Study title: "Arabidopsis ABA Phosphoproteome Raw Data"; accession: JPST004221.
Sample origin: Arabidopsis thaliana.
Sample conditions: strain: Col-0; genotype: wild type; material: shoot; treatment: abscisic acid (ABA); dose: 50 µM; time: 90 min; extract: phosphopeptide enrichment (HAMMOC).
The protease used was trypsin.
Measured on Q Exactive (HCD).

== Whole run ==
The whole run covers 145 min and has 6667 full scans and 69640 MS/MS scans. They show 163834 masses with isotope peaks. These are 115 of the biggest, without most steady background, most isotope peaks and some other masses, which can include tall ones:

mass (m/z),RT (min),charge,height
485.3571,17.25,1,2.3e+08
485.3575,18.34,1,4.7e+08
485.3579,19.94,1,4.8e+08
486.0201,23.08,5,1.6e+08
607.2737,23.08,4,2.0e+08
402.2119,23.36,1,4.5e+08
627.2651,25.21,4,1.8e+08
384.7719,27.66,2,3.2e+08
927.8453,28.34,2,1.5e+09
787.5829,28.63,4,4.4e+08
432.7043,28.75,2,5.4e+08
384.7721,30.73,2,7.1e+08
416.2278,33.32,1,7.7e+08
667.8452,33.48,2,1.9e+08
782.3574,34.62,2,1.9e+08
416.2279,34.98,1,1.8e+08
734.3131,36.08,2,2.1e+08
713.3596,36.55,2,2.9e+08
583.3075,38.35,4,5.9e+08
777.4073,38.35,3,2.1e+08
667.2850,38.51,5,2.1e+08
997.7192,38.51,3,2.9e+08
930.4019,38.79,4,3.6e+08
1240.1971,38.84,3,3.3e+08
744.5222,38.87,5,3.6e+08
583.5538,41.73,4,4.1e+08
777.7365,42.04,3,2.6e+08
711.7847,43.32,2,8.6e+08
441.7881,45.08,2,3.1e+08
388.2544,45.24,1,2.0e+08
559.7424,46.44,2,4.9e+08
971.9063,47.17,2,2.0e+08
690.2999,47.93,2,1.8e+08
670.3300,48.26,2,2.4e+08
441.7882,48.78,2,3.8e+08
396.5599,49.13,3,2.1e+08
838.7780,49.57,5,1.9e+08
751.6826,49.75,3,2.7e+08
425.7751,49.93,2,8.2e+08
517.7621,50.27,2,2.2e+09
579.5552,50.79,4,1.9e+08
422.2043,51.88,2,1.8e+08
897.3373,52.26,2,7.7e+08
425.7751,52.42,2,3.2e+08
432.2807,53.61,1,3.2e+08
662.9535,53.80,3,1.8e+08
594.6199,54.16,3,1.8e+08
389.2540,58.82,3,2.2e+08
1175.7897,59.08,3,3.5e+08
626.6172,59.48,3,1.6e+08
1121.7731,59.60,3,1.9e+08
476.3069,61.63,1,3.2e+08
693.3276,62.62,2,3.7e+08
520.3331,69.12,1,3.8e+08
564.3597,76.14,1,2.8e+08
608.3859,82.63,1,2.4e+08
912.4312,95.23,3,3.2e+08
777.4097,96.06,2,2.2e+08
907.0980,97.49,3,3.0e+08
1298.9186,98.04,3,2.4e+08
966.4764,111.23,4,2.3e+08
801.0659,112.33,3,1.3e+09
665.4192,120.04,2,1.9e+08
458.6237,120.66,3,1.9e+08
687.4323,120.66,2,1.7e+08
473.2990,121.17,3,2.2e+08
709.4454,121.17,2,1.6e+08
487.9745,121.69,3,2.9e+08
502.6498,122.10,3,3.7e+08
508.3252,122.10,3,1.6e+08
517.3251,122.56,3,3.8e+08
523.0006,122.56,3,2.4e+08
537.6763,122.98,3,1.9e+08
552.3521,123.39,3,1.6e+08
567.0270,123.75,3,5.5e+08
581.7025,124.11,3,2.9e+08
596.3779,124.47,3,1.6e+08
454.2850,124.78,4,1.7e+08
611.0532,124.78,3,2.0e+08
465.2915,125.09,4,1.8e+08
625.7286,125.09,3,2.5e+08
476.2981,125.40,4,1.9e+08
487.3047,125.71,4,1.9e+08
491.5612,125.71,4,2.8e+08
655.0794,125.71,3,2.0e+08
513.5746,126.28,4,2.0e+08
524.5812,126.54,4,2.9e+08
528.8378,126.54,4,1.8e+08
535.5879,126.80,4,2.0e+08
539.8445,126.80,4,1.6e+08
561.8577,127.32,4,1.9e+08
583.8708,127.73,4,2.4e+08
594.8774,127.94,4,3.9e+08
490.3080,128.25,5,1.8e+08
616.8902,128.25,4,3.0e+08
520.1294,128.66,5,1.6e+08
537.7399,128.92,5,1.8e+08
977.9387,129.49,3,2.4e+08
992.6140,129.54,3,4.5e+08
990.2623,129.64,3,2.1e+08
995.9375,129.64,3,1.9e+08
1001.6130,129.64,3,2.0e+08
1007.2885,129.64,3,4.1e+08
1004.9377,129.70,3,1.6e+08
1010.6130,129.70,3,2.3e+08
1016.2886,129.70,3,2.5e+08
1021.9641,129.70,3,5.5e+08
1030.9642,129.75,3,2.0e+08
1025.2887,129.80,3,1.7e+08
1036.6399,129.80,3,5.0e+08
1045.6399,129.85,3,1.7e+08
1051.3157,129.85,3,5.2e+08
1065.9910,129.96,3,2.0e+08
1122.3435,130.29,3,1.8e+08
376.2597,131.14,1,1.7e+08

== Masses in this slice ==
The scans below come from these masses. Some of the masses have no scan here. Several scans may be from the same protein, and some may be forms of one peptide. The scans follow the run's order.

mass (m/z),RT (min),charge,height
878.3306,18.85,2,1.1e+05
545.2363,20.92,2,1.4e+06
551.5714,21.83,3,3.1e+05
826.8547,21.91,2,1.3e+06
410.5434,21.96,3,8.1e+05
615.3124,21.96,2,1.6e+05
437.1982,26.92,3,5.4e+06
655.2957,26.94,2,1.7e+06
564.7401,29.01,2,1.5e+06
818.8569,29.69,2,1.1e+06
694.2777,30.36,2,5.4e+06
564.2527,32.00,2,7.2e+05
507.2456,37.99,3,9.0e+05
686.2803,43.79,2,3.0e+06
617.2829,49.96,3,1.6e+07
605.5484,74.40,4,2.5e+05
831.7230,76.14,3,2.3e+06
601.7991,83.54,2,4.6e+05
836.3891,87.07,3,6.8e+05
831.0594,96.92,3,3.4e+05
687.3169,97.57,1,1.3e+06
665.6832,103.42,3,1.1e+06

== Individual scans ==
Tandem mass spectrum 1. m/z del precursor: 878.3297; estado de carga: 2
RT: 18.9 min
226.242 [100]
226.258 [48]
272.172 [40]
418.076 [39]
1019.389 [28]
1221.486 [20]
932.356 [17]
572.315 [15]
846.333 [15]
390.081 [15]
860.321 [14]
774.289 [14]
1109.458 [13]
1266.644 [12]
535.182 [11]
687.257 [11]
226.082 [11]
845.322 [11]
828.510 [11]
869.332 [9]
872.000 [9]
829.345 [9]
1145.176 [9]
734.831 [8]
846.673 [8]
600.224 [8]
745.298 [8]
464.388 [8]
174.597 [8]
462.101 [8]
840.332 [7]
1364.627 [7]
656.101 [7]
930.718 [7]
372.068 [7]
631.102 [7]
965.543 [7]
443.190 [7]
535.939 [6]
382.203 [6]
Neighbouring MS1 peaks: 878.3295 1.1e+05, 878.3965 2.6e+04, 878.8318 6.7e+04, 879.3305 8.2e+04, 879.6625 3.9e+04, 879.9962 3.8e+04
Interpreted peaks: y2 272.172, y4 600.224, y5 687.257, y6 774.289, y7 845.322, y8 932.356, y9 1019.389, y11 1221.486, b5 535.182, p-H3PO4²⁺ 829.345, p-CH4SO²⁺ 846.333, p-H2O²⁺ 869.332
Interpretation: SDQGM(ox)TTSSASSM(ox)T(ph)PR 95%
Protein: Probable serine/threonine protein kinase IREH1 (IREH1, F4J6F6)

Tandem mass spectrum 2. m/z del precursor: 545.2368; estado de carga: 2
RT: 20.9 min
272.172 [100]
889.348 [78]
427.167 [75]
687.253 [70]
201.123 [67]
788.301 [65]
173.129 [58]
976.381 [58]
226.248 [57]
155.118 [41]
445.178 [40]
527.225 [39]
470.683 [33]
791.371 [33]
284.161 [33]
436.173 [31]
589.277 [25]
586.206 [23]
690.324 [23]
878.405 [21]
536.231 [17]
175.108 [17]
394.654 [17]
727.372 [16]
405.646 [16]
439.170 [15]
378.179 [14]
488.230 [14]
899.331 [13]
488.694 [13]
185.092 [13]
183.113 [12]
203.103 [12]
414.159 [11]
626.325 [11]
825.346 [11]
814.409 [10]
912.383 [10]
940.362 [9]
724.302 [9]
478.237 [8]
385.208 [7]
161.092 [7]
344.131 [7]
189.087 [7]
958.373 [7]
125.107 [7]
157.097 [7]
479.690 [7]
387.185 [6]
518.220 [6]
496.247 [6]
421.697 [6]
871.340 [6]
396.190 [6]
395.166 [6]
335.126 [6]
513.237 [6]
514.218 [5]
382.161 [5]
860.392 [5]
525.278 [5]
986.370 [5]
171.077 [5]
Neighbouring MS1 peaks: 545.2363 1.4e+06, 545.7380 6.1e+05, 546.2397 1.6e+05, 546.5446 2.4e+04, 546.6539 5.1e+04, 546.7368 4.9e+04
Interpreted peaks: y2 272.172, y3 439.170, y4 586.206, y5 687.253, y5²⁺ 344.131, y6 788.301, y6²⁺ 394.654, y7 889.348, y7²⁺ 445.178, y8 976.381, y8²⁺ 488.694, b2 201.123, y4-H3PO4 488.230, y5-H3PO4 589.277, y5-H2O²⁺ 335.126, y6-H3PO4 690.324, y6-CH4SO 724.302, y7-H3PO4 791.371, y7-CH4SO 825.346, y7-H2O 871.340, y7-H3PO4²⁺ 396.190, y7-H2O²⁺ 436.173, y8-H3PO4 878.405, y8-CH4SO 912.383, y8-H2O 958.373, y8-H2O²⁺ 479.690, b2-H2O 183.113, b3-H2O 284.161, b4-H2O 385.208, a2 173.129, p-H3PO4²⁺ 496.247, p-CH4SO²⁺ 513.237, p-H2O²⁺ 536.231, int(ST-CO) 161.092, int(ST-H2O) 171.077, int(TT-CO) 175.108, int(TT-H2O) 185.092, int(ST) 189.087, int(TT) 203.103
Interpretation: LSTTTM(ox)S(ph)PR 99%
Protein: Protein IQ-DOMAIN 28 (IQD28, Q8GZ87)

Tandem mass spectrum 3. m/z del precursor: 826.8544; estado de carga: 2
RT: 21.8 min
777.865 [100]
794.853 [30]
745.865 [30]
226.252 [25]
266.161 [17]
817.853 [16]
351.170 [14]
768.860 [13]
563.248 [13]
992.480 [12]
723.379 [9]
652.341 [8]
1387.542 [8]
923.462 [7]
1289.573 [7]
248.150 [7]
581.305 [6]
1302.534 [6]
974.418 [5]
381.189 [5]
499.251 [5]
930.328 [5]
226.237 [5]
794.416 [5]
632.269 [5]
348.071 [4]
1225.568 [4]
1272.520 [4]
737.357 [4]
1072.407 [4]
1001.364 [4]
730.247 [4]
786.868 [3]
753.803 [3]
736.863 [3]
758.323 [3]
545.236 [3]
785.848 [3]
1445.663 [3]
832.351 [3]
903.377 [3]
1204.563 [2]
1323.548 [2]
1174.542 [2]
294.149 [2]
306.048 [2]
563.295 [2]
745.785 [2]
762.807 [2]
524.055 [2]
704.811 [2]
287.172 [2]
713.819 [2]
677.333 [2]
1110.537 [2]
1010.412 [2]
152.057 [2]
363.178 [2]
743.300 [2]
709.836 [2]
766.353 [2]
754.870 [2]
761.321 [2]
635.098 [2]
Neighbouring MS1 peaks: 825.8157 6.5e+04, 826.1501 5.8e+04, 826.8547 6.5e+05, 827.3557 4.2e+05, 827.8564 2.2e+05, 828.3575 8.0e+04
Interpreted peaks: y2 294.149, y3 351.170, y5 563.248, y6 730.247, y8 930.328, y9 1001.364, y10 1072.407, y12 1272.520, y13 1387.542, y14²⁺ 758.323, b2 266.161, b3 381.189, b5 581.305, b6 652.341, b7 723.379, b8 794.416, b9 923.462, b12 1302.534, b14²⁺ 753.803, y3-CH4SO 287.172, y5-CH4SO 499.251, y5-H2O 545.236, y6-H3PO4 632.269, y7-H3PO4 761.321, y8-H3PO4 832.351, y10-H3PO4 974.418, y12-H3PO4 1174.542, y13-H3PO4 1289.573, y13-CH4SO 1323.548, b2-H2O 248.150, b3-H2O 363.178, b5-H2O 563.295, b10-H3PO4 992.480, b12-H3PO4 1204.563, b14-H3PO4²⁺ 704.811, p-H3PO4²⁺ 777.865, p-CH4SO²⁺ 794.853, p-H2O²⁺ 817.853
Interpretation: HKDSLAAAES(ph)PDGM(ox)K 99%
Protein: Probable serine/threonine protein kinase IREH1 (IREH1, F4J6F6)

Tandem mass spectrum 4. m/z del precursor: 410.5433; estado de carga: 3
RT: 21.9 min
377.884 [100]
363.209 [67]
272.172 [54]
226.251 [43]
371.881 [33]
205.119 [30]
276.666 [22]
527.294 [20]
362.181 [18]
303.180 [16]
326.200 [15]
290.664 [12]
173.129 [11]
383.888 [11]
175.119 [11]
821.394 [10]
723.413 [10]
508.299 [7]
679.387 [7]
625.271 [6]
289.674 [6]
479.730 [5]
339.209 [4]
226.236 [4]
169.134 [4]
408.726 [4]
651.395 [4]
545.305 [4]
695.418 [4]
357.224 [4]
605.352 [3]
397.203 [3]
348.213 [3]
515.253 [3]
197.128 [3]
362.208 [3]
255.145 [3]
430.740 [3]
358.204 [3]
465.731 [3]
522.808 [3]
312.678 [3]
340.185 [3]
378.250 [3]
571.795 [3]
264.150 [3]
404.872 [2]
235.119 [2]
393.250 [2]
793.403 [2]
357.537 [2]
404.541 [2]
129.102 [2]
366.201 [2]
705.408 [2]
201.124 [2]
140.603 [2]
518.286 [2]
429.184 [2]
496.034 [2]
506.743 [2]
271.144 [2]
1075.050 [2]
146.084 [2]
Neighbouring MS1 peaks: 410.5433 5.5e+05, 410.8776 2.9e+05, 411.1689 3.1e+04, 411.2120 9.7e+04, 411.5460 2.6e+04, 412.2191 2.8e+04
Interpreted peaks: y1 175.119, y2 272.172, y3²⁺ 205.119, y4 508.299, y5 605.352, y5²⁺ 303.180, y8²⁺ 515.253, y9²⁺ 571.795, b2 201.124, b3 357.224, b5 625.271, b7 821.394, b8²⁺ 479.730, y2-NH3 255.145, y8-NH3²⁺ 506.743, y9-H3PO4²⁺ 522.808, b5-H3PO4 527.294, b5-H3PO4²⁺ 264.150, b6-H3PO4²⁺ 312.678, b7-H3PO4 723.413, b7-H3PO4²⁺ 362.208, b8-H3PO4²⁺ 430.740, a2 173.129, a7 793.403, p-H3PO4³⁺ 377.884, p-H2O³⁺ 404.541, p-NH3³⁺ 404.872, int(PV-CO) 169.134, int(PV) 197.128, int(HP) 235.119
Interpretation: SLRTS(ph)PVHPR 75% / SLRT(ph)SPVHPR 20%
The site of the modification is ambiguous.
Protein: Probable serine/threonine protein kinase IREH1 (IREH1, F4J6F6)

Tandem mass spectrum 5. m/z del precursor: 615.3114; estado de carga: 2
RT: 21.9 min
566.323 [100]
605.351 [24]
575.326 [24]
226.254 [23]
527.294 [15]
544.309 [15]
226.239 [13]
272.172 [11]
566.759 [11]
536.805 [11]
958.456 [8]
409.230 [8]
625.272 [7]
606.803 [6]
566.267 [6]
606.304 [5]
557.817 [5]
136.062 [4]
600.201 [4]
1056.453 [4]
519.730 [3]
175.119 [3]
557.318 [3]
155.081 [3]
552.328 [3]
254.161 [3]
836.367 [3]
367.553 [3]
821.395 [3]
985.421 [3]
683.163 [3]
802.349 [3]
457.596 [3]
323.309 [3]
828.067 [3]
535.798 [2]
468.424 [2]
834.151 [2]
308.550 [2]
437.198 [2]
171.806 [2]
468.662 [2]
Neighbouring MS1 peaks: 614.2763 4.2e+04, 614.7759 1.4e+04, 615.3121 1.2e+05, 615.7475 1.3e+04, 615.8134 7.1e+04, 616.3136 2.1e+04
Interpreted peaks: y1 175.119, y2 272.172, y3 409.230, y5 605.351, y7²⁺ 437.198, b5 625.272, b7 821.395, b8 958.456, y2-H2O 254.161, b5-H3PO4 527.294, p-H3PO4²⁺ 566.323, p-H2O²⁺ 606.304, p-NH3²⁺ 606.803
Interpretation: SLRTS(ph)PVHPR 85% / S(ph)LRTSPVHPR 10%
The site of the modification is ambiguous.
Protein: Probable serine/threonine protein kinase IREH1 (IREH1, F4J6F6)

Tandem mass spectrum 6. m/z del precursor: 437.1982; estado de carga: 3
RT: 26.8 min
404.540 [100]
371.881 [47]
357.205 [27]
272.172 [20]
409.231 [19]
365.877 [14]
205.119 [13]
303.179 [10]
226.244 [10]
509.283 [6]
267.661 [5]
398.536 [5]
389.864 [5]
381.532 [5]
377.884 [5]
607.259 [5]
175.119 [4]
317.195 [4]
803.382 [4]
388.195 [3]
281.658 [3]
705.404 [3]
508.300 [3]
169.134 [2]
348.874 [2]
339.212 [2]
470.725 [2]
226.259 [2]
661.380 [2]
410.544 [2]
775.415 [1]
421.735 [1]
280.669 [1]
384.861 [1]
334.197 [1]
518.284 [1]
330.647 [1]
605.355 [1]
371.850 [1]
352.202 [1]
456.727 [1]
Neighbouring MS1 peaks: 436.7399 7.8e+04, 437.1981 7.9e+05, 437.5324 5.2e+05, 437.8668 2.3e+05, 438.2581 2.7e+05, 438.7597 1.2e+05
Against scan 5, this peptide measures about 79.96 Da heavier. Shared peaks include scan 5's y1, y2, y3 and y5.
Interpreted peaks: y1 175.119, y2 272.172, y3 409.231, y3²⁺ 205.119, y4 508.300, y5 605.355, y5²⁺ 303.179, y9³⁺ 381.532, y7-H3PO4 775.415, b3-H3PO4 339.212, b5-H3PO4 607.259, b7-H3PO4 803.382, b8-H3PO4²⁺ 470.725, p-H3PO4³⁺ 404.540
Interpretation: S(ph)LRTS(ph)PVHPR 80% / S(ph)LRT(ph)SPVHPR 15%
The site of the modification is ambiguous.
Protein: Probable serine/threonine protein kinase IREH1 (IREH1, F4J6F6)

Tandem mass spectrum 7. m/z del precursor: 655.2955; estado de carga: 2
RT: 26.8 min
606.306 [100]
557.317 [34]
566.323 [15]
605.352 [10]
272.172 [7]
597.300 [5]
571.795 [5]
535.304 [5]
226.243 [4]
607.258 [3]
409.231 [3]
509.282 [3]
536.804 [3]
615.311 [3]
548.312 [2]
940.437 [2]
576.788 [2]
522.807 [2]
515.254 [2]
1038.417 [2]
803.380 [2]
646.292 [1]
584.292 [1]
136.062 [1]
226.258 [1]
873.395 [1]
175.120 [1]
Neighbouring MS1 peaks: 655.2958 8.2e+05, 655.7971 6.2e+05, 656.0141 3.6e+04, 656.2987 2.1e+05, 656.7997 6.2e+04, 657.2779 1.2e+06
Relative to scan 5, the neutral mass is about 79.97 Da heavier. The peaks in common include scan 5's y1, y2, y3 and y5. Shifted by that mass: that scan's b8 to 1038.417.
Interpreted peaks: y1 175.120, y2 272.172, y3 409.231, y5 605.352, y7 873.395, y8²⁺ 515.254, y9²⁺ 571.795, b8 1038.417, y9-H3PO4²⁺ 522.807, b5-H3PO4 607.258, b7-H3PO4 803.380, b8-H3PO4 940.437, p-H3PO4²⁺ 606.306, p-H2O²⁺ 646.292
Interpretation: S(ph)LRTS(ph)PVHPR 95% / S(ph)LRT(ph)SPVHPR 5%
The site of the modification is ambiguous.
Protein: Probable serine/threonine protein kinase IREH1 (IREH1, F4J6F6)

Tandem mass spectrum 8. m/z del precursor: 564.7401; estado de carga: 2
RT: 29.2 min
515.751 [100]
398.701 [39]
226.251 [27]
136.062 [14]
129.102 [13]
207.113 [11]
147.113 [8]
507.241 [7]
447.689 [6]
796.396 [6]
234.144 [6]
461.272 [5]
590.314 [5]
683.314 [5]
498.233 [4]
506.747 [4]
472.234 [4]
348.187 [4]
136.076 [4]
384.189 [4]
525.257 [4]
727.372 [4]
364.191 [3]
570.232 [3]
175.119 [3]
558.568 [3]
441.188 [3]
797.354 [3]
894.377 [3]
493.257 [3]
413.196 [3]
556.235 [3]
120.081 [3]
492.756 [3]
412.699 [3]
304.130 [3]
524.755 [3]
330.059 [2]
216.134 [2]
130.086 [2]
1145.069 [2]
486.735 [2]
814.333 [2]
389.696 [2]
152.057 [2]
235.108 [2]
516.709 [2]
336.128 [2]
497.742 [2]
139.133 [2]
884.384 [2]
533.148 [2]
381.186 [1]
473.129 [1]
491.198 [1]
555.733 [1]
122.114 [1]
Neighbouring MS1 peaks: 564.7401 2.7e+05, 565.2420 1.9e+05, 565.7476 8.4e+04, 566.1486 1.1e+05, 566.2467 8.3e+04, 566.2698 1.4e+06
Interpreted peaks: y1 147.113, y2 234.144, y3 348.187, y4 461.272, y5 590.314, y6 727.372, y6²⁺ 364.191, y7 894.377, y7²⁺ 447.689, b2 235.108, y1-H2O 129.102, y1-NH3 130.086, y2-H2O 216.134, y7-H3PO4 796.396, y7-H3PO4²⁺ 398.701, y8-H3PO4²⁺ 472.234, b3-H3PO4 304.130, b4-H3PO4 441.188, b5-H3PO4 570.232, b6-H3PO4 683.314, b7-H3PO4 797.354, b8-H3PO4 884.384, a2 207.113, p-H3PO4²⁺ 515.751, p-H2O²⁺ 555.733, imm(F) 120.081
Interpretation: SFS(ph)HELNSK 99%
Protein: Probable serine/threonine protein kinase IREH1 (IREH1, F4J6F6) (or a close relative)

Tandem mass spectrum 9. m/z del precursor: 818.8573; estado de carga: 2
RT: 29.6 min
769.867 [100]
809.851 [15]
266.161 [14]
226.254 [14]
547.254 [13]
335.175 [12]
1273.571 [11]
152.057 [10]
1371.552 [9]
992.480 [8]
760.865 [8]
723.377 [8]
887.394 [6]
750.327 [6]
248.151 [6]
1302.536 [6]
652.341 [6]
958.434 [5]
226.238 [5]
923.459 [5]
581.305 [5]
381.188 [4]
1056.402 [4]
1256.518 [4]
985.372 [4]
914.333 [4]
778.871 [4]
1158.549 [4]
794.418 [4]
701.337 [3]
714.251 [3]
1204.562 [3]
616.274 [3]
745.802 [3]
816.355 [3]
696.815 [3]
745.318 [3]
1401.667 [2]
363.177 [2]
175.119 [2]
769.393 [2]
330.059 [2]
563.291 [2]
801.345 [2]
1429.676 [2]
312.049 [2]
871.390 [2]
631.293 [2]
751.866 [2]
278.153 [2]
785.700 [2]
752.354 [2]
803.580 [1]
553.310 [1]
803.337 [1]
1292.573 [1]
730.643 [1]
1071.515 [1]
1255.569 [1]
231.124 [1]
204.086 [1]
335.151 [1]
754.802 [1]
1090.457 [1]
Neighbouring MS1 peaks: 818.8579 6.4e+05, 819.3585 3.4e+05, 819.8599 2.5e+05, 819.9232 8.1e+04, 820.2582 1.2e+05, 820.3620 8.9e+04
Relative to scan 3, the neutral mass is about 15.99 Da lighter. Shared peaks include scan 3's b2, b3, b5, b6, b7, b8, b9 and b12. Moved by the same mass, divided by the ion's charge: scan 3's b14²⁺ to 745.802, y2 to 278.153, y3 to 335.175, y5 to 547.254, y6 to 714.251.
Interpreted peaks: y2 278.153, y3 335.175, y5 547.254, y6 714.251, y8 914.333, y9 985.372, y10 1056.402, y12 1256.518, y13 1371.552, y14²⁺ 750.327, b2 266.161, b3 381.188, b5 581.305, b6 652.341, b7 723.377, b8 794.418, b9 923.459, b10 1090.457, b12 1302.536, b14²⁺ 745.802, y6-H3PO4 616.274, y7-H3PO4 745.318, y8-H3PO4 816.355, y9-H3PO4 887.394, y10-H3PO4 958.434, y11-H3PO4 1071.515, y12-H3PO4 1158.549, y13-H3PO4 1273.571, y14-H3PO4 1401.667, y14-H3PO4²⁺ 701.337, b2-H2O 248.151, b3-H2O 363.177, b5-H2O 563.291, b10-H3PO4 992.480, b12-H3PO4 1204.562, b13-H3PO4²⁺ 631.293, b14-H3PO4²⁺ 696.815, a5 553.310, p-H3PO4²⁺ 769.867, p-H2O²⁺ 809.851
Interpretation: HKDSLAAAES(ph)PDGMK 99%
Protein: Probable serine/threonine protein kinase IREH1 (IREH1, F4J6F6)

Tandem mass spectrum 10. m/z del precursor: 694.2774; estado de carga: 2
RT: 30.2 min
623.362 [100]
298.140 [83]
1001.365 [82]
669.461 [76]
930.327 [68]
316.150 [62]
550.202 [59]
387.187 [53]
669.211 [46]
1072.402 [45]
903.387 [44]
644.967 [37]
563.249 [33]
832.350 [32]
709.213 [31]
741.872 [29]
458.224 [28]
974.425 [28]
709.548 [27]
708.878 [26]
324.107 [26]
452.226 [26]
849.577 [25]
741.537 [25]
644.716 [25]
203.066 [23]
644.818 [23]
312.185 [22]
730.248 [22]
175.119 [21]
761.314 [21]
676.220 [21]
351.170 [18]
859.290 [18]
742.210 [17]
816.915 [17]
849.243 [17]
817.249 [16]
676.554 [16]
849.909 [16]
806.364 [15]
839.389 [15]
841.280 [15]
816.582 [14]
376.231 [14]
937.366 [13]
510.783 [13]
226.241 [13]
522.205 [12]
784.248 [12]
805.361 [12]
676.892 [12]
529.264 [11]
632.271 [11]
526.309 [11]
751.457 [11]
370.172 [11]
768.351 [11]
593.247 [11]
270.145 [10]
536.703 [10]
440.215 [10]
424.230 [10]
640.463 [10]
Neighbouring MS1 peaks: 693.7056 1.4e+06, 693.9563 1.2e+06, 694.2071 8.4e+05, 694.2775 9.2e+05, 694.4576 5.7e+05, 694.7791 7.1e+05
Against scan 3, this peptide measures about 265.15 Da lighter. The peaks in common include that scan's y3, y5, y6, y8, y9 and y10. Moved by the same mass: scan 3's b5 to 316.150 (b3 here), b6 to 387.187 (b4 here), b7 to 458.224 (b5 here), b8 to 529.264 (b6 here).
Interpreted peaks: y3 351.170, y5 563.249, y6 730.248, y7 859.290, y8 930.327, y9 1001.365, y10 1072.402, y10²⁺ 536.703, y11²⁺ 593.247, b2 203.066, b3 316.150, b4 387.187, b5 458.224, b6 529.264, y6-H3PO4 632.271, y7-H3PO4 761.314, y7-H2O 841.280, y8-H3PO4 832.350, y9-H3PO4 903.387, y9-CH4SO 937.366, y10-H3PO4 974.425, b3-H2O 298.140, b5-H2O 440.215
Interpretation: DSLAAAES(ph)PDGM(ox)K 99%
Protein: Probable serine/threonine protein kinase IREH1 (IREH1, F4J6F6)

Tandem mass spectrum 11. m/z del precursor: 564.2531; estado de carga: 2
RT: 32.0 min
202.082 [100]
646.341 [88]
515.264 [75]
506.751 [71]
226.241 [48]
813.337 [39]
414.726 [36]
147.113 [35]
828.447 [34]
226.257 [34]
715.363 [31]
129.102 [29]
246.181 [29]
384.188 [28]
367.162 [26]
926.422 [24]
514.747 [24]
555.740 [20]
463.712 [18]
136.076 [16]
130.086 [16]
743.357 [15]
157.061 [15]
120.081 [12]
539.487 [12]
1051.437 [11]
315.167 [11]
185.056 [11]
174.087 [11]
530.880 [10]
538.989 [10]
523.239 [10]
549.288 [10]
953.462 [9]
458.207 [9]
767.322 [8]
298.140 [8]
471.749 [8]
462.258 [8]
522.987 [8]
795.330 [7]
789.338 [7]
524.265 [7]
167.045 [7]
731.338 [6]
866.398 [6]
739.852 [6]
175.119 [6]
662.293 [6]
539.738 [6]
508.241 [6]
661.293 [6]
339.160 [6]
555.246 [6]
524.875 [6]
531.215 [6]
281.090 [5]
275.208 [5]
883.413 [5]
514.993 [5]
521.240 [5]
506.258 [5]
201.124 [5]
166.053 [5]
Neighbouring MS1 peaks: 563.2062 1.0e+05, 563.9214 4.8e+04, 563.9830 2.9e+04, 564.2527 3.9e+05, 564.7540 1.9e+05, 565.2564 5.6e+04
Interpreted peaks: y1 147.113, y2 246.181, y4 462.258, y5 549.288, y6 646.341, y7 813.337, y8 926.422, y8²⁺ 463.712, b2 202.082, b3 315.167, y1-H2O 129.102, y1-NH3 130.086, y7-H3PO4 715.363, y7-H2O 795.330, y8-H3PO4 828.447, y8-H3PO4²⁺ 414.726, y9-H3PO4²⁺ 471.749, b2-NH3 185.056, b3-NH3 298.140, b4-H3PO4 384.188, b9-H3PO4 883.413, a2 174.087, p-H3PO4²⁺ 515.264, p-H2O²⁺ 555.246, p-NH3²⁺ 555.740, int(LS(ph)) 281.090
Interpretation: SNLS(ph)PSSEVK 99%
Protein: Probable serine/threonine protein kinase IREH1 (IREH1, F4J6F6)

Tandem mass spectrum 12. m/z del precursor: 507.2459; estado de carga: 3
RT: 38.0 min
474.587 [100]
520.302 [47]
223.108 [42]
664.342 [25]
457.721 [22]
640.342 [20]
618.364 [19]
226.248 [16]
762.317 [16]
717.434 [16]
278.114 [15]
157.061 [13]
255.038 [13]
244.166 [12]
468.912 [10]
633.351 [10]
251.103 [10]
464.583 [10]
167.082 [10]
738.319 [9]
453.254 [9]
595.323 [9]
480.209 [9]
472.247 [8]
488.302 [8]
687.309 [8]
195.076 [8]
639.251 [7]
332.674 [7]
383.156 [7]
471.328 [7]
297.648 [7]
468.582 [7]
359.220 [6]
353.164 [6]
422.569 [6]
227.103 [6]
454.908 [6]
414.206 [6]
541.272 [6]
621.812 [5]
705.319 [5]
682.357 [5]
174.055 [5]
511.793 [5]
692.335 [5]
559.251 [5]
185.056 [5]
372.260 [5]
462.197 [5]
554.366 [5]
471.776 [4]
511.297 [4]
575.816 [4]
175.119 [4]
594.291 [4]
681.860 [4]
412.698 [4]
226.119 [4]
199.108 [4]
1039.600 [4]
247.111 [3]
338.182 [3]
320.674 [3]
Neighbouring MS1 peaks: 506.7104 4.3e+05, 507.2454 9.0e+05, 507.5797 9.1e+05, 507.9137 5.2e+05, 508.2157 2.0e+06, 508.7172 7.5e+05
Interpreted peaks: y2 244.166, y3 372.260, y4 471.328, y5 618.364, y6 717.434, y6²⁺ 359.220, y8²⁺ 471.776, y9 1039.600, y9²⁺ 520.302, y11²⁺ 633.351, y11³⁺ 422.569, b2 255.038, b12²⁺ 687.309, y5-CH4SO 554.366, y9-CH4SO²⁺ 488.302, y9-NH3²⁺ 511.793, y10-H2O²⁺ 575.816, b2-H3PO4 157.061, b4-H3PO4 383.156, b5-H3PO4 480.209, b7-H3PO4 705.319, p-H3PO4³⁺ 474.587, int(PE-CO) 199.108, int(PQ) 226.119, int(PE) 227.103, int(VM(ox)) 247.111
Interpretation: SS(ph)PEPPQVM(ox)VKPK 65% / S(ph)SPEPPQVM(ox)VKPK 35%
The site of the modification is ambiguous.
Protein: Transcription factor PIF4 (PIF4, Q8W2F3)

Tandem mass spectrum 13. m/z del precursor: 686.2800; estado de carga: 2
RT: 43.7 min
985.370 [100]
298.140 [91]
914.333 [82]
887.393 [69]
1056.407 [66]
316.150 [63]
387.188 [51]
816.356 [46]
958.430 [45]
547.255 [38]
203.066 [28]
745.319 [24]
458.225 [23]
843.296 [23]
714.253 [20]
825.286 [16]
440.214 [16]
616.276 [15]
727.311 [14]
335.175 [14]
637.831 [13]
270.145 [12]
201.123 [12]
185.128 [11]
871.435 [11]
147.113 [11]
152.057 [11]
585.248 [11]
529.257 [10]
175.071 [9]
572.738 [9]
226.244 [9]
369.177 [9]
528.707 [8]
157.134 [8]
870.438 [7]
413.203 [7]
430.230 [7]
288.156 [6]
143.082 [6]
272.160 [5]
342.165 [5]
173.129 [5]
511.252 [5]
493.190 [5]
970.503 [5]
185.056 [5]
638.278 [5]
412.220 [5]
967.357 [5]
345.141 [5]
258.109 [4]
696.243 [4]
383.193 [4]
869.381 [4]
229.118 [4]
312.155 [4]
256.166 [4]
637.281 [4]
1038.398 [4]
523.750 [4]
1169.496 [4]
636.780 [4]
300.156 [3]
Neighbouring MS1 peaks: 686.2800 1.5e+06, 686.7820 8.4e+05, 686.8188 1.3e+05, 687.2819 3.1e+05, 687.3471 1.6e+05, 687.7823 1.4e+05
Compared with scan 10, the neutral mass is about 15.99 Da lighter. Shared peaks include that scan's b2, b3, b4, b5 and b6. Moved by the same mass: that scan's y3 to 335.175, y5 to 547.255, y6 to 714.253, y7 to 843.296, y8 to 914.333.
Interpreted peaks: y1 147.113, y3 335.175, y5 547.255, y6 714.253, y7 843.296, y8 914.333, y9 985.370, y9²⁺ 493.190, y10 1056.407, y10²⁺ 528.707, y11 1169.496, y11²⁺ 585.248, b2 203.066, b3 316.150, b4 387.188, b5 458.225, b6 529.257, y6-H3PO4 616.276, y6-H2O 696.243, y7-H3PO4 745.319, y7-H2O 825.286, y8-H3PO4 816.356, y9-H3PO4 887.393, y9-H2O 967.357, y10-H3PO4 958.430, y10-H2O 1038.398, b2-H2O 185.056, b3-H2O 298.140, b4-H2O 369.177, b5-H2O 440.214, b6-H2O 511.252, a2 175.071, a3 288.156, a5 430.230, int(AA) 143.082, int(LA-CO) 157.134, int(SL-CO) 173.129, int(LA) 185.128, int(SL) 201.123, int(LAA) 256.166, int(SLA) 272.160
Interpretation: DSLAAAES(ph)PDGMK 99%
Protein: Probable serine/threonine protein kinase IREH1 (IREH1, F4J6F6)

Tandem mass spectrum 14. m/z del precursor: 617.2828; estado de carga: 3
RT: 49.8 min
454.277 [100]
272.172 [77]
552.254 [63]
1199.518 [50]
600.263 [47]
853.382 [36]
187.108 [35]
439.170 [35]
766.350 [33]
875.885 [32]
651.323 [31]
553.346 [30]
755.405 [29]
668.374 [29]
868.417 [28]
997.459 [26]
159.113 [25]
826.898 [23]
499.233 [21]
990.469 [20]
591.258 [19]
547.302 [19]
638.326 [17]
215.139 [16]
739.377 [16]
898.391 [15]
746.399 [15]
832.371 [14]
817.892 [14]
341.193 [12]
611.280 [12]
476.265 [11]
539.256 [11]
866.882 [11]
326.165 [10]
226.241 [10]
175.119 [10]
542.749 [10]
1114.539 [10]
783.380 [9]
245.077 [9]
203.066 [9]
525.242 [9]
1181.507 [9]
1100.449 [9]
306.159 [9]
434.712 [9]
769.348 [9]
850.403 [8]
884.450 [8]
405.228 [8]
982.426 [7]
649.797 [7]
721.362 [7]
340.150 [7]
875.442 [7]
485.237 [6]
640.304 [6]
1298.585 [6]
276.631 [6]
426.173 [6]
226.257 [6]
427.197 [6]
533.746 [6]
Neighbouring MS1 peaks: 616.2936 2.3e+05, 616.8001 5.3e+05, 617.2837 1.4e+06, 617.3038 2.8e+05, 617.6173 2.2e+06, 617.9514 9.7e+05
Interpreted peaks: y1 175.119, y2 272.172, y3 439.170, y4 552.254, y4²⁺ 276.631, y5 651.323, y5²⁺ 326.165, y6 766.350, y7 853.382, y7²⁺ 427.197, y8 982.426, y14²⁺ 832.371, y15²⁺ 875.885, b2 187.108, b5 525.242, b6 638.326, b7 739.377, b8 868.417, b8²⁺ 434.712, b9 997.459, b9²⁺ 499.233, b10²⁺ 542.749, b11 1199.518, b11²⁺ 600.263, b12 1298.585, b12²⁺ 649.797, y3-H3PO4 341.193, y4-H3PO4 454.277, y5-H3PO4 553.346, y6-H3PO4 668.374, y7-H3PO4 755.405, y8-H3PO4 884.450, y10-H3PO4 1114.539, y14-H3PO4²⁺ 783.380, y15-H3PO4²⁺ 826.898, y15-H2O²⁺ 866.882, b7-H2O 721.362, b8-H2O 850.403, b10-H2O²⁺ 533.746, b11-H2O 1181.507, b11-H2O²⁺ 591.258, a2 159.113, p-H2O³⁺ 611.280, int(SD) 203.066, int(LT) 215.139, int(SNSH) 426.173
Interpretation: VSNSHLTEESDVLS(ph)PR 99%
Protein: Probable serine/threonine protein kinase IREH1 (IREH1, F4J6F6)

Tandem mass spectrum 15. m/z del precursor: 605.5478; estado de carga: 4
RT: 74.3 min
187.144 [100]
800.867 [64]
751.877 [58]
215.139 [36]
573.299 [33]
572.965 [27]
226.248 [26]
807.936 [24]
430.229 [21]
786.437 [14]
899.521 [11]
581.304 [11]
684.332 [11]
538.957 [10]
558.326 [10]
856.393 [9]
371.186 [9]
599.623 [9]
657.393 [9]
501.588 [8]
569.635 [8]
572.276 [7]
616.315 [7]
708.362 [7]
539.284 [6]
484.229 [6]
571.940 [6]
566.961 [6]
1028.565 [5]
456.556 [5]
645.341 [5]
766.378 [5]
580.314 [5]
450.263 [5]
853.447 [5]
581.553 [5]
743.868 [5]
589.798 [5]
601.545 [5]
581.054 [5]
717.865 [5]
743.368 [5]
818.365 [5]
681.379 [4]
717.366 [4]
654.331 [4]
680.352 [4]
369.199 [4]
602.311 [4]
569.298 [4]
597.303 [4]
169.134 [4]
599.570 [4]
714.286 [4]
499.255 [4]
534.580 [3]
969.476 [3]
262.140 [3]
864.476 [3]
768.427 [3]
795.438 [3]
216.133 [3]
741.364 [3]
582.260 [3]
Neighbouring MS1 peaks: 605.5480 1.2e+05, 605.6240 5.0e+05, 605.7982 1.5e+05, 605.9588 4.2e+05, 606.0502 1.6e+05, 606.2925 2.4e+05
Interpreted peaks: y3 369.199, y4 484.229, y6 654.331, y7 741.364, y7²⁺ 371.186, y8 856.393, y9 969.476, y13²⁺ 684.332, y13³⁺ 456.556, y14³⁺ 499.255, y16²⁺ 853.447, y16³⁺ 569.298, b2 216.133, b6 714.286, b6-H3PO4 616.315, p-H3PO4⁴⁺ 581.054, p-H3PO4⁴⁺ isotope 581.304, p-H3PO4⁴⁺ 2nd isotope 581.553
Interpretation: SKS(ph)M(ox)AIPIKPDSVIDSGLDHGR 60% / S(ph)KSM(ox)AIPIKPDSVIDSGLDHGR 30%
The site of the modification is ambiguous.
Protein: At1g32690 (At1g32690, Q6NNH5)

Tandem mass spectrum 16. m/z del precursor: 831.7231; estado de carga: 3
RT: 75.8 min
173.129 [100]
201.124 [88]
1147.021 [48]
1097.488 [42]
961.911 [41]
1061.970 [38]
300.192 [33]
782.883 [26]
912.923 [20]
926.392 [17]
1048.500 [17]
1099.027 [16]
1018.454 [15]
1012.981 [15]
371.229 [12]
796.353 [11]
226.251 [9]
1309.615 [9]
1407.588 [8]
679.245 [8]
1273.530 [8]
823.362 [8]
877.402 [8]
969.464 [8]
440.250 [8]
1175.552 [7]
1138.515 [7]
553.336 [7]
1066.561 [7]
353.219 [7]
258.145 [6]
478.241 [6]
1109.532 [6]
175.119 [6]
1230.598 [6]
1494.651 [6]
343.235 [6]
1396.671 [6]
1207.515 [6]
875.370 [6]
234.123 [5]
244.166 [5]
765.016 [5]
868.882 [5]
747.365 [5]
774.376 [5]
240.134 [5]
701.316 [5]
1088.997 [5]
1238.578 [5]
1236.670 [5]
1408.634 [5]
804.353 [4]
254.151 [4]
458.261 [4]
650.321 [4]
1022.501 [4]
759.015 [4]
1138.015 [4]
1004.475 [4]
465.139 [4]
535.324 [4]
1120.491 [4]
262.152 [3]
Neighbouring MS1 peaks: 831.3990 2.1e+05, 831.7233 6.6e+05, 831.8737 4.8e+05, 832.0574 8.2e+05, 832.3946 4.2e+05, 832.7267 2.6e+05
Interpreted peaks: y1 175.119, y2 262.152, y7 875.370, y11 1207.515, y13 1407.588, y15²⁺ 804.353, y16²⁺ 868.882, y17²⁺ 926.392, y18²⁺ 961.911, y19²⁺ 1018.454, y20²⁺ 1061.970, y21²⁺ 1097.488, y22²⁺ 1147.021, y22³⁺ 765.016, b2 201.124, b3 300.192, b4 371.229, b5 458.261, y4-H3PO4 478.241, y10-H3PO4 1022.501, y11-H3PO4 1109.532, y12-H3PO4 1238.578, y13-H3PO4 1309.615, y17-H3PO4²⁺ 877.402, y18-H3PO4²⁺ 912.923, y19-H3PO4²⁺ 969.464, y20-H3PO4²⁺ 1012.981, y21-H3PO4²⁺ 1048.500, y22-H2O²⁺ 1138.015, y22-NH3²⁺ 1138.515, b4-H2O 353.219, b5-H2O 440.250, b6-H2O 553.336, a2 173.129, a4 343.235, int(VAS-H2O) 240.134, int(VAS) 258.145
Interpretation: TVVASIADETVAESSGTGNKS(ph)FSR 90% / TVVASIADETVAESSGTGNKSFS(ph)R 10%
The site of the modification is ambiguous.
Protein: Sterol 3-beta-glucosyltransferase UGT80A2 (UGT80A2, Q9M8Z7)

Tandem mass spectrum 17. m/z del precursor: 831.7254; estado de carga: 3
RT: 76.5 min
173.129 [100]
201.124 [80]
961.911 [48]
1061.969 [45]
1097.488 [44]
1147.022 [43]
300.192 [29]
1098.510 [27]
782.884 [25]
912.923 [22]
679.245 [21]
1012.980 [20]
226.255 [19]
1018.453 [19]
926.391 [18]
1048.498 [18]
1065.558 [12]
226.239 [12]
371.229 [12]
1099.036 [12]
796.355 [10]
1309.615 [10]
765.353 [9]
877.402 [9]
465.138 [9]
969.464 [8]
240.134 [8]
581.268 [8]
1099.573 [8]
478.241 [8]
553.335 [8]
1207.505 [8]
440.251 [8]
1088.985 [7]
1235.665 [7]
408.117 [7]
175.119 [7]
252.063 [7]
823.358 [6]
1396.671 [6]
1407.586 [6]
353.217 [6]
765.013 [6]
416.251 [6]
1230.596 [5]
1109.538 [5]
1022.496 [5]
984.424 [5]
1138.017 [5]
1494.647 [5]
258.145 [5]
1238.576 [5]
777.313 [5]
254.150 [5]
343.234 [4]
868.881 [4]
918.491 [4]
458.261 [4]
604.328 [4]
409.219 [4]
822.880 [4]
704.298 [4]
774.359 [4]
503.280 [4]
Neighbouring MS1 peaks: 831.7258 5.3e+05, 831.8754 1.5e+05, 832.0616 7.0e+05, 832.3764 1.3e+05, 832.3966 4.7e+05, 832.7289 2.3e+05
The same precursor as scan 16. Recurring here: scan 16's y16²⁺, y17²⁺, y18²⁺, y19²⁺, y20²⁺, y21²⁺, y22²⁺ and y22³⁺.
Interpreted peaks: y1 175.119, y3 409.219, y11 1207.505, y13 1407.586, y13²⁺ 704.298, y16²⁺ 868.881, y17²⁺ 926.391, y18²⁺ 961.911, y19²⁺ 1018.453, y20²⁺ 1061.969, y21²⁺ 1097.488, y22²⁺ 1147.022, y22³⁺ 765.013, b2 201.124, b3 300.192, b4 371.229, b5 458.261, y4-H3PO4 478.241, y10-H3PO4 1022.496, y11-H3PO4 1109.538, y12-H3PO4 1238.576, y13-H3PO4 1309.615, y17-H3PO4²⁺ 877.402, y18-H3PO4²⁺ 912.923, y19-H3PO4²⁺ 969.464, y20-H3PO4²⁺ 1012.980, y21-H3PO4²⁺ 1048.498, y22-H2O²⁺ 1138.017, b4-H2O 353.217, b5-H2O 440.251, b6-H2O 553.335, a2 173.129, a4 343.234, int(VAS-H2O) 240.134, int(VAS) 258.145, y22³⁺ isotope 765.353
Interpretation: TVVASIADETVAESSGTGNKS(ph)FSR 80% / TVVASIADETVAESSGTGNKSFS(ph)R 5% / TVVASIADETVAESS(ph)GTGNKSFSR 5%
The site of the modification is ambiguous.
Protein: Sterol 3-beta-glucosyltransferase UGT80A2 (UGT80A2, Q9M8Z7)

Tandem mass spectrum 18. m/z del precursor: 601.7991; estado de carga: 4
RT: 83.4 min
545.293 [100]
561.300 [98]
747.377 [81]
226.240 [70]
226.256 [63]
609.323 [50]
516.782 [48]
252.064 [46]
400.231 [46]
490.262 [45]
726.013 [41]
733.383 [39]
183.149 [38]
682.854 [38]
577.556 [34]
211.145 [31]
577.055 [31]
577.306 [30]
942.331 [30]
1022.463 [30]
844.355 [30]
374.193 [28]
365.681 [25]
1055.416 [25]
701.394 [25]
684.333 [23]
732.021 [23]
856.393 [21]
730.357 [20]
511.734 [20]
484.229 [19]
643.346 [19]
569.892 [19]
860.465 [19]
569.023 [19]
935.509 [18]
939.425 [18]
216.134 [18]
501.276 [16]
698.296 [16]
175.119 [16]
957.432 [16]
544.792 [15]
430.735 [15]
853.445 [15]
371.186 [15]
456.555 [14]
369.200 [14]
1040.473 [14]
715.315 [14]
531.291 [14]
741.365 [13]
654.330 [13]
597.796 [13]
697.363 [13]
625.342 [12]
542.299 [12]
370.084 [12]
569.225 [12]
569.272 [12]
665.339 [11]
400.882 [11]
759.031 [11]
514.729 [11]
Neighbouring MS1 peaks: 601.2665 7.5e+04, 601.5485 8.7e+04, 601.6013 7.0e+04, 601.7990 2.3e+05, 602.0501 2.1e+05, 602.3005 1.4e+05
Interpreted peaks: y1 175.119, y3 369.200, y4 484.229, y6 654.330, y7 741.365, y7²⁺ 371.186, y8 856.393, y13²⁺ 684.333, y13³⁺ 456.555, y16²⁺ 853.445, b2 216.134, b6 698.296, p-H3PO4⁴⁺ 577.055, p-H3PO4⁴⁺ isotope 577.306, p-H3PO4⁴⁺ 2nd isotope 577.556
Interpretation: SKS(ph)MAIPIKPDSVIDSGLDHGR at M+1 75% / S(ph)KSMAIPIKPDSVIDSGLDHGR at M+1 15%
The site of the modification is ambiguous.
Protein: At1g32690 (At1g32690, Q6NNH5)

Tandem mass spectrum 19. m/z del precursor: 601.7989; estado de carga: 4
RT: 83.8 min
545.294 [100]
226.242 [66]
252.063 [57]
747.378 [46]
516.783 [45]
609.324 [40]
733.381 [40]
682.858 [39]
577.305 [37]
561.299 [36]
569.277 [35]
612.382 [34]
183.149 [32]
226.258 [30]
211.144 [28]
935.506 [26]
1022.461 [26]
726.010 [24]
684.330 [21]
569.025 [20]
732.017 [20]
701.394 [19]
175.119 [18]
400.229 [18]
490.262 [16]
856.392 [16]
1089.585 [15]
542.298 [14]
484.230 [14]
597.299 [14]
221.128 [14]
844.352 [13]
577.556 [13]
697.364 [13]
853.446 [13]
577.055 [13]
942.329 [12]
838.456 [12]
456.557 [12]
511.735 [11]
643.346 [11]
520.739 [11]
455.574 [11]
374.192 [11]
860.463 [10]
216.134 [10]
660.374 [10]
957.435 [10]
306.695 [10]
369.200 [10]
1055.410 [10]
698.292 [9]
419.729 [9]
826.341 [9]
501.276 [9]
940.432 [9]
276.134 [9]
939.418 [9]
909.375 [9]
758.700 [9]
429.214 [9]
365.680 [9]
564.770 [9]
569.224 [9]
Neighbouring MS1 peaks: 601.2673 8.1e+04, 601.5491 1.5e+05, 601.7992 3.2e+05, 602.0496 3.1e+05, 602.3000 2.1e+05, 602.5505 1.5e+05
Interpreted peaks: y1 175.119, y3 369.200, y4 484.230, y8 856.392, y13²⁺ 684.330, y13³⁺ 456.557, y16²⁺ 853.446, b2 216.134, b6 698.292, b7-H3PO4 697.364, p-H3PO4⁴⁺ 577.055, p-H3PO4⁴⁺ isotope 577.305, p-H3PO4⁴⁺ 2nd isotope 577.556
Interpretation: SKS(ph)MAIPIKPDSVIDSGLDHGR at M+1 60% / S(ph)KSMAIPIKPDSVIDSGLDHGR at M+1 15%
The site of the modification is ambiguous.
Protein: At1g32690 (At1g32690, Q6NNH5), if the peptide is right

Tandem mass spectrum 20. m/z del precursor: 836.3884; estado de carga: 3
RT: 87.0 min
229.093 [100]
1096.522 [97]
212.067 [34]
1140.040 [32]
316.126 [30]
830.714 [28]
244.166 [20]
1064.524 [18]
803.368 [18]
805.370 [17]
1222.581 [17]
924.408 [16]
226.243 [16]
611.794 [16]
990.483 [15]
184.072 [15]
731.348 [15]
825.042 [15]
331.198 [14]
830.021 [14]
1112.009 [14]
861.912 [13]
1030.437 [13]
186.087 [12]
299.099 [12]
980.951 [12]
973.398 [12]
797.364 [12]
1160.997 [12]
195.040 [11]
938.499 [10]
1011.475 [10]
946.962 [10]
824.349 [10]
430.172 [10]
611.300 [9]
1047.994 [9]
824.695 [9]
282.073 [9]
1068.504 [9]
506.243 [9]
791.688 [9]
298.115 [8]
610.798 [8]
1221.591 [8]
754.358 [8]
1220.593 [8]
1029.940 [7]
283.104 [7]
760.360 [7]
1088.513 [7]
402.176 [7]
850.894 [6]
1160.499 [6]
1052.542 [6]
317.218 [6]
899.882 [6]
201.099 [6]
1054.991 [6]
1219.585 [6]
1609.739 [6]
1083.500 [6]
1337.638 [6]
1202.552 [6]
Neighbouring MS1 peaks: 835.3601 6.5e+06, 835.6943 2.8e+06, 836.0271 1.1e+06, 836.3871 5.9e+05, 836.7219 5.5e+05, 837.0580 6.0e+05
Interpreted peaks: y2 244.166, y3 331.198, y8 938.499, y9 1052.542, y14 1609.739, y14²⁺ 805.370, y15²⁺ 861.912, y17²⁺ 946.962, y18²⁺ 990.483, y19²⁺ 1047.994, y20²⁺ 1096.522, y20³⁺ 731.348, y21²⁺ 1140.040, y21³⁺ 760.360, b2 229.093, b3 316.126, y20-CH4SO²⁺ 1064.524, b2-NH3 212.067, b3-H2O 298.115, b3-NH3 299.099, a2 201.099, p-NH3³⁺ 830.714
Interpretation: NNSPDSGLISADHM(ox)NPFYSISPK 99%
Protein: DNA-directed RNA polymerase subunit beta'' (rpoC2, P56764)

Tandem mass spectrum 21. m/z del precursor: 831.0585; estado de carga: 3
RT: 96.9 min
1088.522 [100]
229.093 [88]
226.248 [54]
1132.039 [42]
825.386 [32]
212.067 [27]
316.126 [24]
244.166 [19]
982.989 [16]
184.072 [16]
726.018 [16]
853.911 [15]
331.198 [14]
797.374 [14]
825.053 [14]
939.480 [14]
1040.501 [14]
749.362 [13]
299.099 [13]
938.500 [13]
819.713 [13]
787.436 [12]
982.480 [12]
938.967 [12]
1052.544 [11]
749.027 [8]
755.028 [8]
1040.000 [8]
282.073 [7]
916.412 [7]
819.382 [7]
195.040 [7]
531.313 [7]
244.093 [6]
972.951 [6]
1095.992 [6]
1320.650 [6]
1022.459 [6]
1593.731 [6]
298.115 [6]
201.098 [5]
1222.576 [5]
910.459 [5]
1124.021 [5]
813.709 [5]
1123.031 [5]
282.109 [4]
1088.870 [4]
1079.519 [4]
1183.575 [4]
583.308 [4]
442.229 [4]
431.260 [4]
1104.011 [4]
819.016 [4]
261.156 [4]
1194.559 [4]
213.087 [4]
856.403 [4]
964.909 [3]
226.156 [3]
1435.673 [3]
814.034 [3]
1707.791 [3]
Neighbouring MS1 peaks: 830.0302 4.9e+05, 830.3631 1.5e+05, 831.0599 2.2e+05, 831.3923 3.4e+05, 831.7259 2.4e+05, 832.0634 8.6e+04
Relative to scan 20, this peptide measures about 15.99 Da lighter. The peaks in common include that scan's b2, b3, y2, y3, y8 and y9. Shifted by that mass, divided by the ion's charge: scan 20's y14 to 1593.731, y14²⁺ to 797.374, y15²⁺ to 853.911, y17²⁺ to 938.967, y18²⁺ to 982.480.
Interpreted peaks: y2 244.166, y3 331.198, y5 531.313, y8 938.500, y9 1052.544, y10 1183.575, y11 1320.650, y12 1435.673, y14 1593.731, y14²⁺ 797.374, y15²⁺ 853.911, y16²⁺ 910.459, y17²⁺ 938.967, y18²⁺ 982.480, y19²⁺ 1040.000, y20²⁺ 1088.522, y20³⁺ 726.018, y21²⁺ 1132.039, y21³⁺ 755.028, b2 229.093, b3 316.126, y2-H2O 226.156, y20-H2O²⁺ 1079.519, y21-H2O²⁺ 1123.031, b2-NH3 212.067, b3-H2O 298.115, b3-NH3 299.099, a2 201.098, p-H2O³⁺ 825.053, p-NH3³⁺ 825.386, int(PD) 213.087, int(PDSGLI) 583.308, y18²⁺ isotope 982.989, y19²⁺ isotope 1040.501
Interpretation: NNSPDSGLISADHMNPFYSISPK 99%
Protein: DNA-directed RNA polymerase subunit beta'' (rpoC2, P56764)

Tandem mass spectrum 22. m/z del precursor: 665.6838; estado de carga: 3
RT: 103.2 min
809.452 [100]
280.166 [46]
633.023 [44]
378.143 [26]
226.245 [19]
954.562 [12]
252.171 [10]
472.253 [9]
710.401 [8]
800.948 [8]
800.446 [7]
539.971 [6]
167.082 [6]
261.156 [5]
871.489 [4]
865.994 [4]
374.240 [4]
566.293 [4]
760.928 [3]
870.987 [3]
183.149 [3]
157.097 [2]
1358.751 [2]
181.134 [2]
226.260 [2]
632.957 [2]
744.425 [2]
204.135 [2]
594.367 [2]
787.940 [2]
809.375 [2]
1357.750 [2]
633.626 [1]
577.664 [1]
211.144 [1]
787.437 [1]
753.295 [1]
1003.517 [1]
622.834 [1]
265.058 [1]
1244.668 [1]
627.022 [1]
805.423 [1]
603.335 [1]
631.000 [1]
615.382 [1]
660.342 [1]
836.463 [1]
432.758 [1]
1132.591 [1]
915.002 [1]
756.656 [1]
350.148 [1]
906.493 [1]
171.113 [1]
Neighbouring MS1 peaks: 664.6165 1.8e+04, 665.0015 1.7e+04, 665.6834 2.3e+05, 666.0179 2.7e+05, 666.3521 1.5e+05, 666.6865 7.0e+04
Interpreted peaks: y2 204.135, y3 261.156, y4 374.240, y6 615.382, y7 744.425, y9 954.562, y13²⁺ 710.401, y14²⁺ 760.928, y15²⁺ 809.452, y15³⁺ 539.971, y16²⁺ 865.994, y16³⁺ 577.664, b2 265.058, b3 378.143, y15-H2O²⁺ 800.446, b2-H3PO4 167.082, b3-H3PO4 280.166, b9-H3PO4²⁺ 472.253, a3 350.148, p-H3PO4³⁺ 633.023, int(LG) 171.113, int(PI-CO) 183.149, int(PI) 211.144, y15-H2O²⁺ isotope 800.948
Interpretation: S(ph)PIPTPRPDPIEQILGGK 99%
Protein: Probable serine/threonine protein kinase IREH1 (IREH1, F4J6F6)

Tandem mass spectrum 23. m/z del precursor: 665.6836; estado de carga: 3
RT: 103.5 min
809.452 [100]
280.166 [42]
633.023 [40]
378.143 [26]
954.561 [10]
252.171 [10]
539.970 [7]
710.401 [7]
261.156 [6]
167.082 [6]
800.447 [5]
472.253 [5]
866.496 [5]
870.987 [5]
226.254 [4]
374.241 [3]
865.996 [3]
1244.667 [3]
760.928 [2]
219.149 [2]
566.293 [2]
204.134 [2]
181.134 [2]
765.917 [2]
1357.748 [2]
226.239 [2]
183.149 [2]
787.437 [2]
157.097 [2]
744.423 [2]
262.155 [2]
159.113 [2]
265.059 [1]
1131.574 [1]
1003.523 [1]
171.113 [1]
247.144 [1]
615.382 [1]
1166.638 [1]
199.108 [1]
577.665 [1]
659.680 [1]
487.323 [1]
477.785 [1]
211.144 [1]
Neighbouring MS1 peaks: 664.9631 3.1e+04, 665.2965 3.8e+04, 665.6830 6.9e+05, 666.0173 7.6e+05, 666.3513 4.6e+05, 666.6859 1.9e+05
Same precursor as scan 22 and at about the same time. The peaks in common include that scan's y7, y9, y13²⁺, y14²⁺, y15²⁺, y15³⁺, y16²⁺ and y16³⁺.
Interpreted peaks: y2 204.134, y3 261.156, y4 374.241, y5 487.323, y6 615.382, y7 744.423, y9 954.561, y9²⁺ 477.785, y11 1166.638, y13²⁺ 710.401, y14²⁺ 760.928, y15²⁺ 809.452, y15³⁺ 539.970, y16²⁺ 865.996, y16³⁺ 577.665, b2 265.059, b3 378.143, y15-H2O²⁺ 800.447, b2-H3PO4 167.082, b3-H3PO4 280.166, b9-H3PO4²⁺ 472.253, p-H3PO4³⁺ 633.023, p-H2O³⁺ 659.680, int(LG) 171.113, int(PI-CO) 183.149, int(PT) 199.108, int(PI) 211.144, y16²⁺ isotope 866.496
Interpretation: S(ph)PIPTPRPDPIEQILGGK 99%
Protein: Probable serine/threonine protein kinase IREH1 (IREH1, F4J6F6)

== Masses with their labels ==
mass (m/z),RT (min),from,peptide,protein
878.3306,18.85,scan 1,SDQGM(ox)TTSSASSM(ox)T(ph)PR,IREH1
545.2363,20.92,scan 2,LSTTTM(ox)S(ph)PR,IQD28
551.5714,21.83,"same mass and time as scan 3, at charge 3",HKDSLAAAES(ph)PDGM(ox)K,IREH1
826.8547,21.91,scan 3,HKDSLAAAES(ph)PDGM(ox)K,IREH1
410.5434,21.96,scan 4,SLRTS(ph)PVHPR (site uncertain),IREH1
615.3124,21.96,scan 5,SLRTS(ph)PVHPR (site uncertain),IREH1
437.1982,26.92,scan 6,S(ph)LRTS(ph)PVHPR (site uncertain),IREH1
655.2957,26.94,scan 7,S(ph)LRTS(ph)PVHPR (site uncertain),IREH1
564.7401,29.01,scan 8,SFS(ph)HELNSK,IREH1 (or a close relative)
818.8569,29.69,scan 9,HKDSLAAAES(ph)PDGMK,IREH1
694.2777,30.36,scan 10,DSLAAAES(ph)PDGM(ox)K,IREH1
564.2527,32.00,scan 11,SNLS(ph)PSSEVK,IREH1
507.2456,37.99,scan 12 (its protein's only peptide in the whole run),SS(ph)PEPPQVM(ox)VKPK (site uncertain),PIF4 (rests on one peptide)
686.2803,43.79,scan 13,DSLAAAES(ph)PDGMK,IREH1
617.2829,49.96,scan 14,VSNSHLTEESDVLS(ph)PR,IREH1
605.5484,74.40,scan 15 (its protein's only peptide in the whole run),SKS(ph)M(ox)AIPIKPDSVIDSGLDHGR (site uncertain),At1g32690 (Q6NNH5) (rests on one peptide)
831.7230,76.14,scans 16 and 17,TVVASIADETVAESSGTGNKS(ph)FSR (site uncertain),UGT80A2
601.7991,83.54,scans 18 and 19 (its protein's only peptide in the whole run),SKS(ph)MAIPIKPDSVIDSGLDHGR at M+1 (site uncertain),At1g32690 (Q6NNH5) (rests on one peptide)
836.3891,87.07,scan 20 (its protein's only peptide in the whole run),NNSPDSGLISADHM(ox)NPFYSISPK,rpoC2 (rests on one peptide)
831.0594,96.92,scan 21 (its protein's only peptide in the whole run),NNSPDSGLISADHMNPFYSISPK,rpoC2 (rests on one peptide)
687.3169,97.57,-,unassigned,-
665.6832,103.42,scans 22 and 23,S(ph)PIPTPRPDPIEQILGGK,IREH1

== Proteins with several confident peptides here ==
- Scans 1, 3, 4, 5, 6, 7, 8, 9, 10, 11, 13, 14, 22 and 23: 8 peptides of Probable serine/threonine protein kinase IREH1 (IREH1, F4J6F6). These scans cover residues 94-103, 296-304, 654-684, 728-761 and 865-874 of its 1296 residues. 1 of the peptides could also come from a close relative.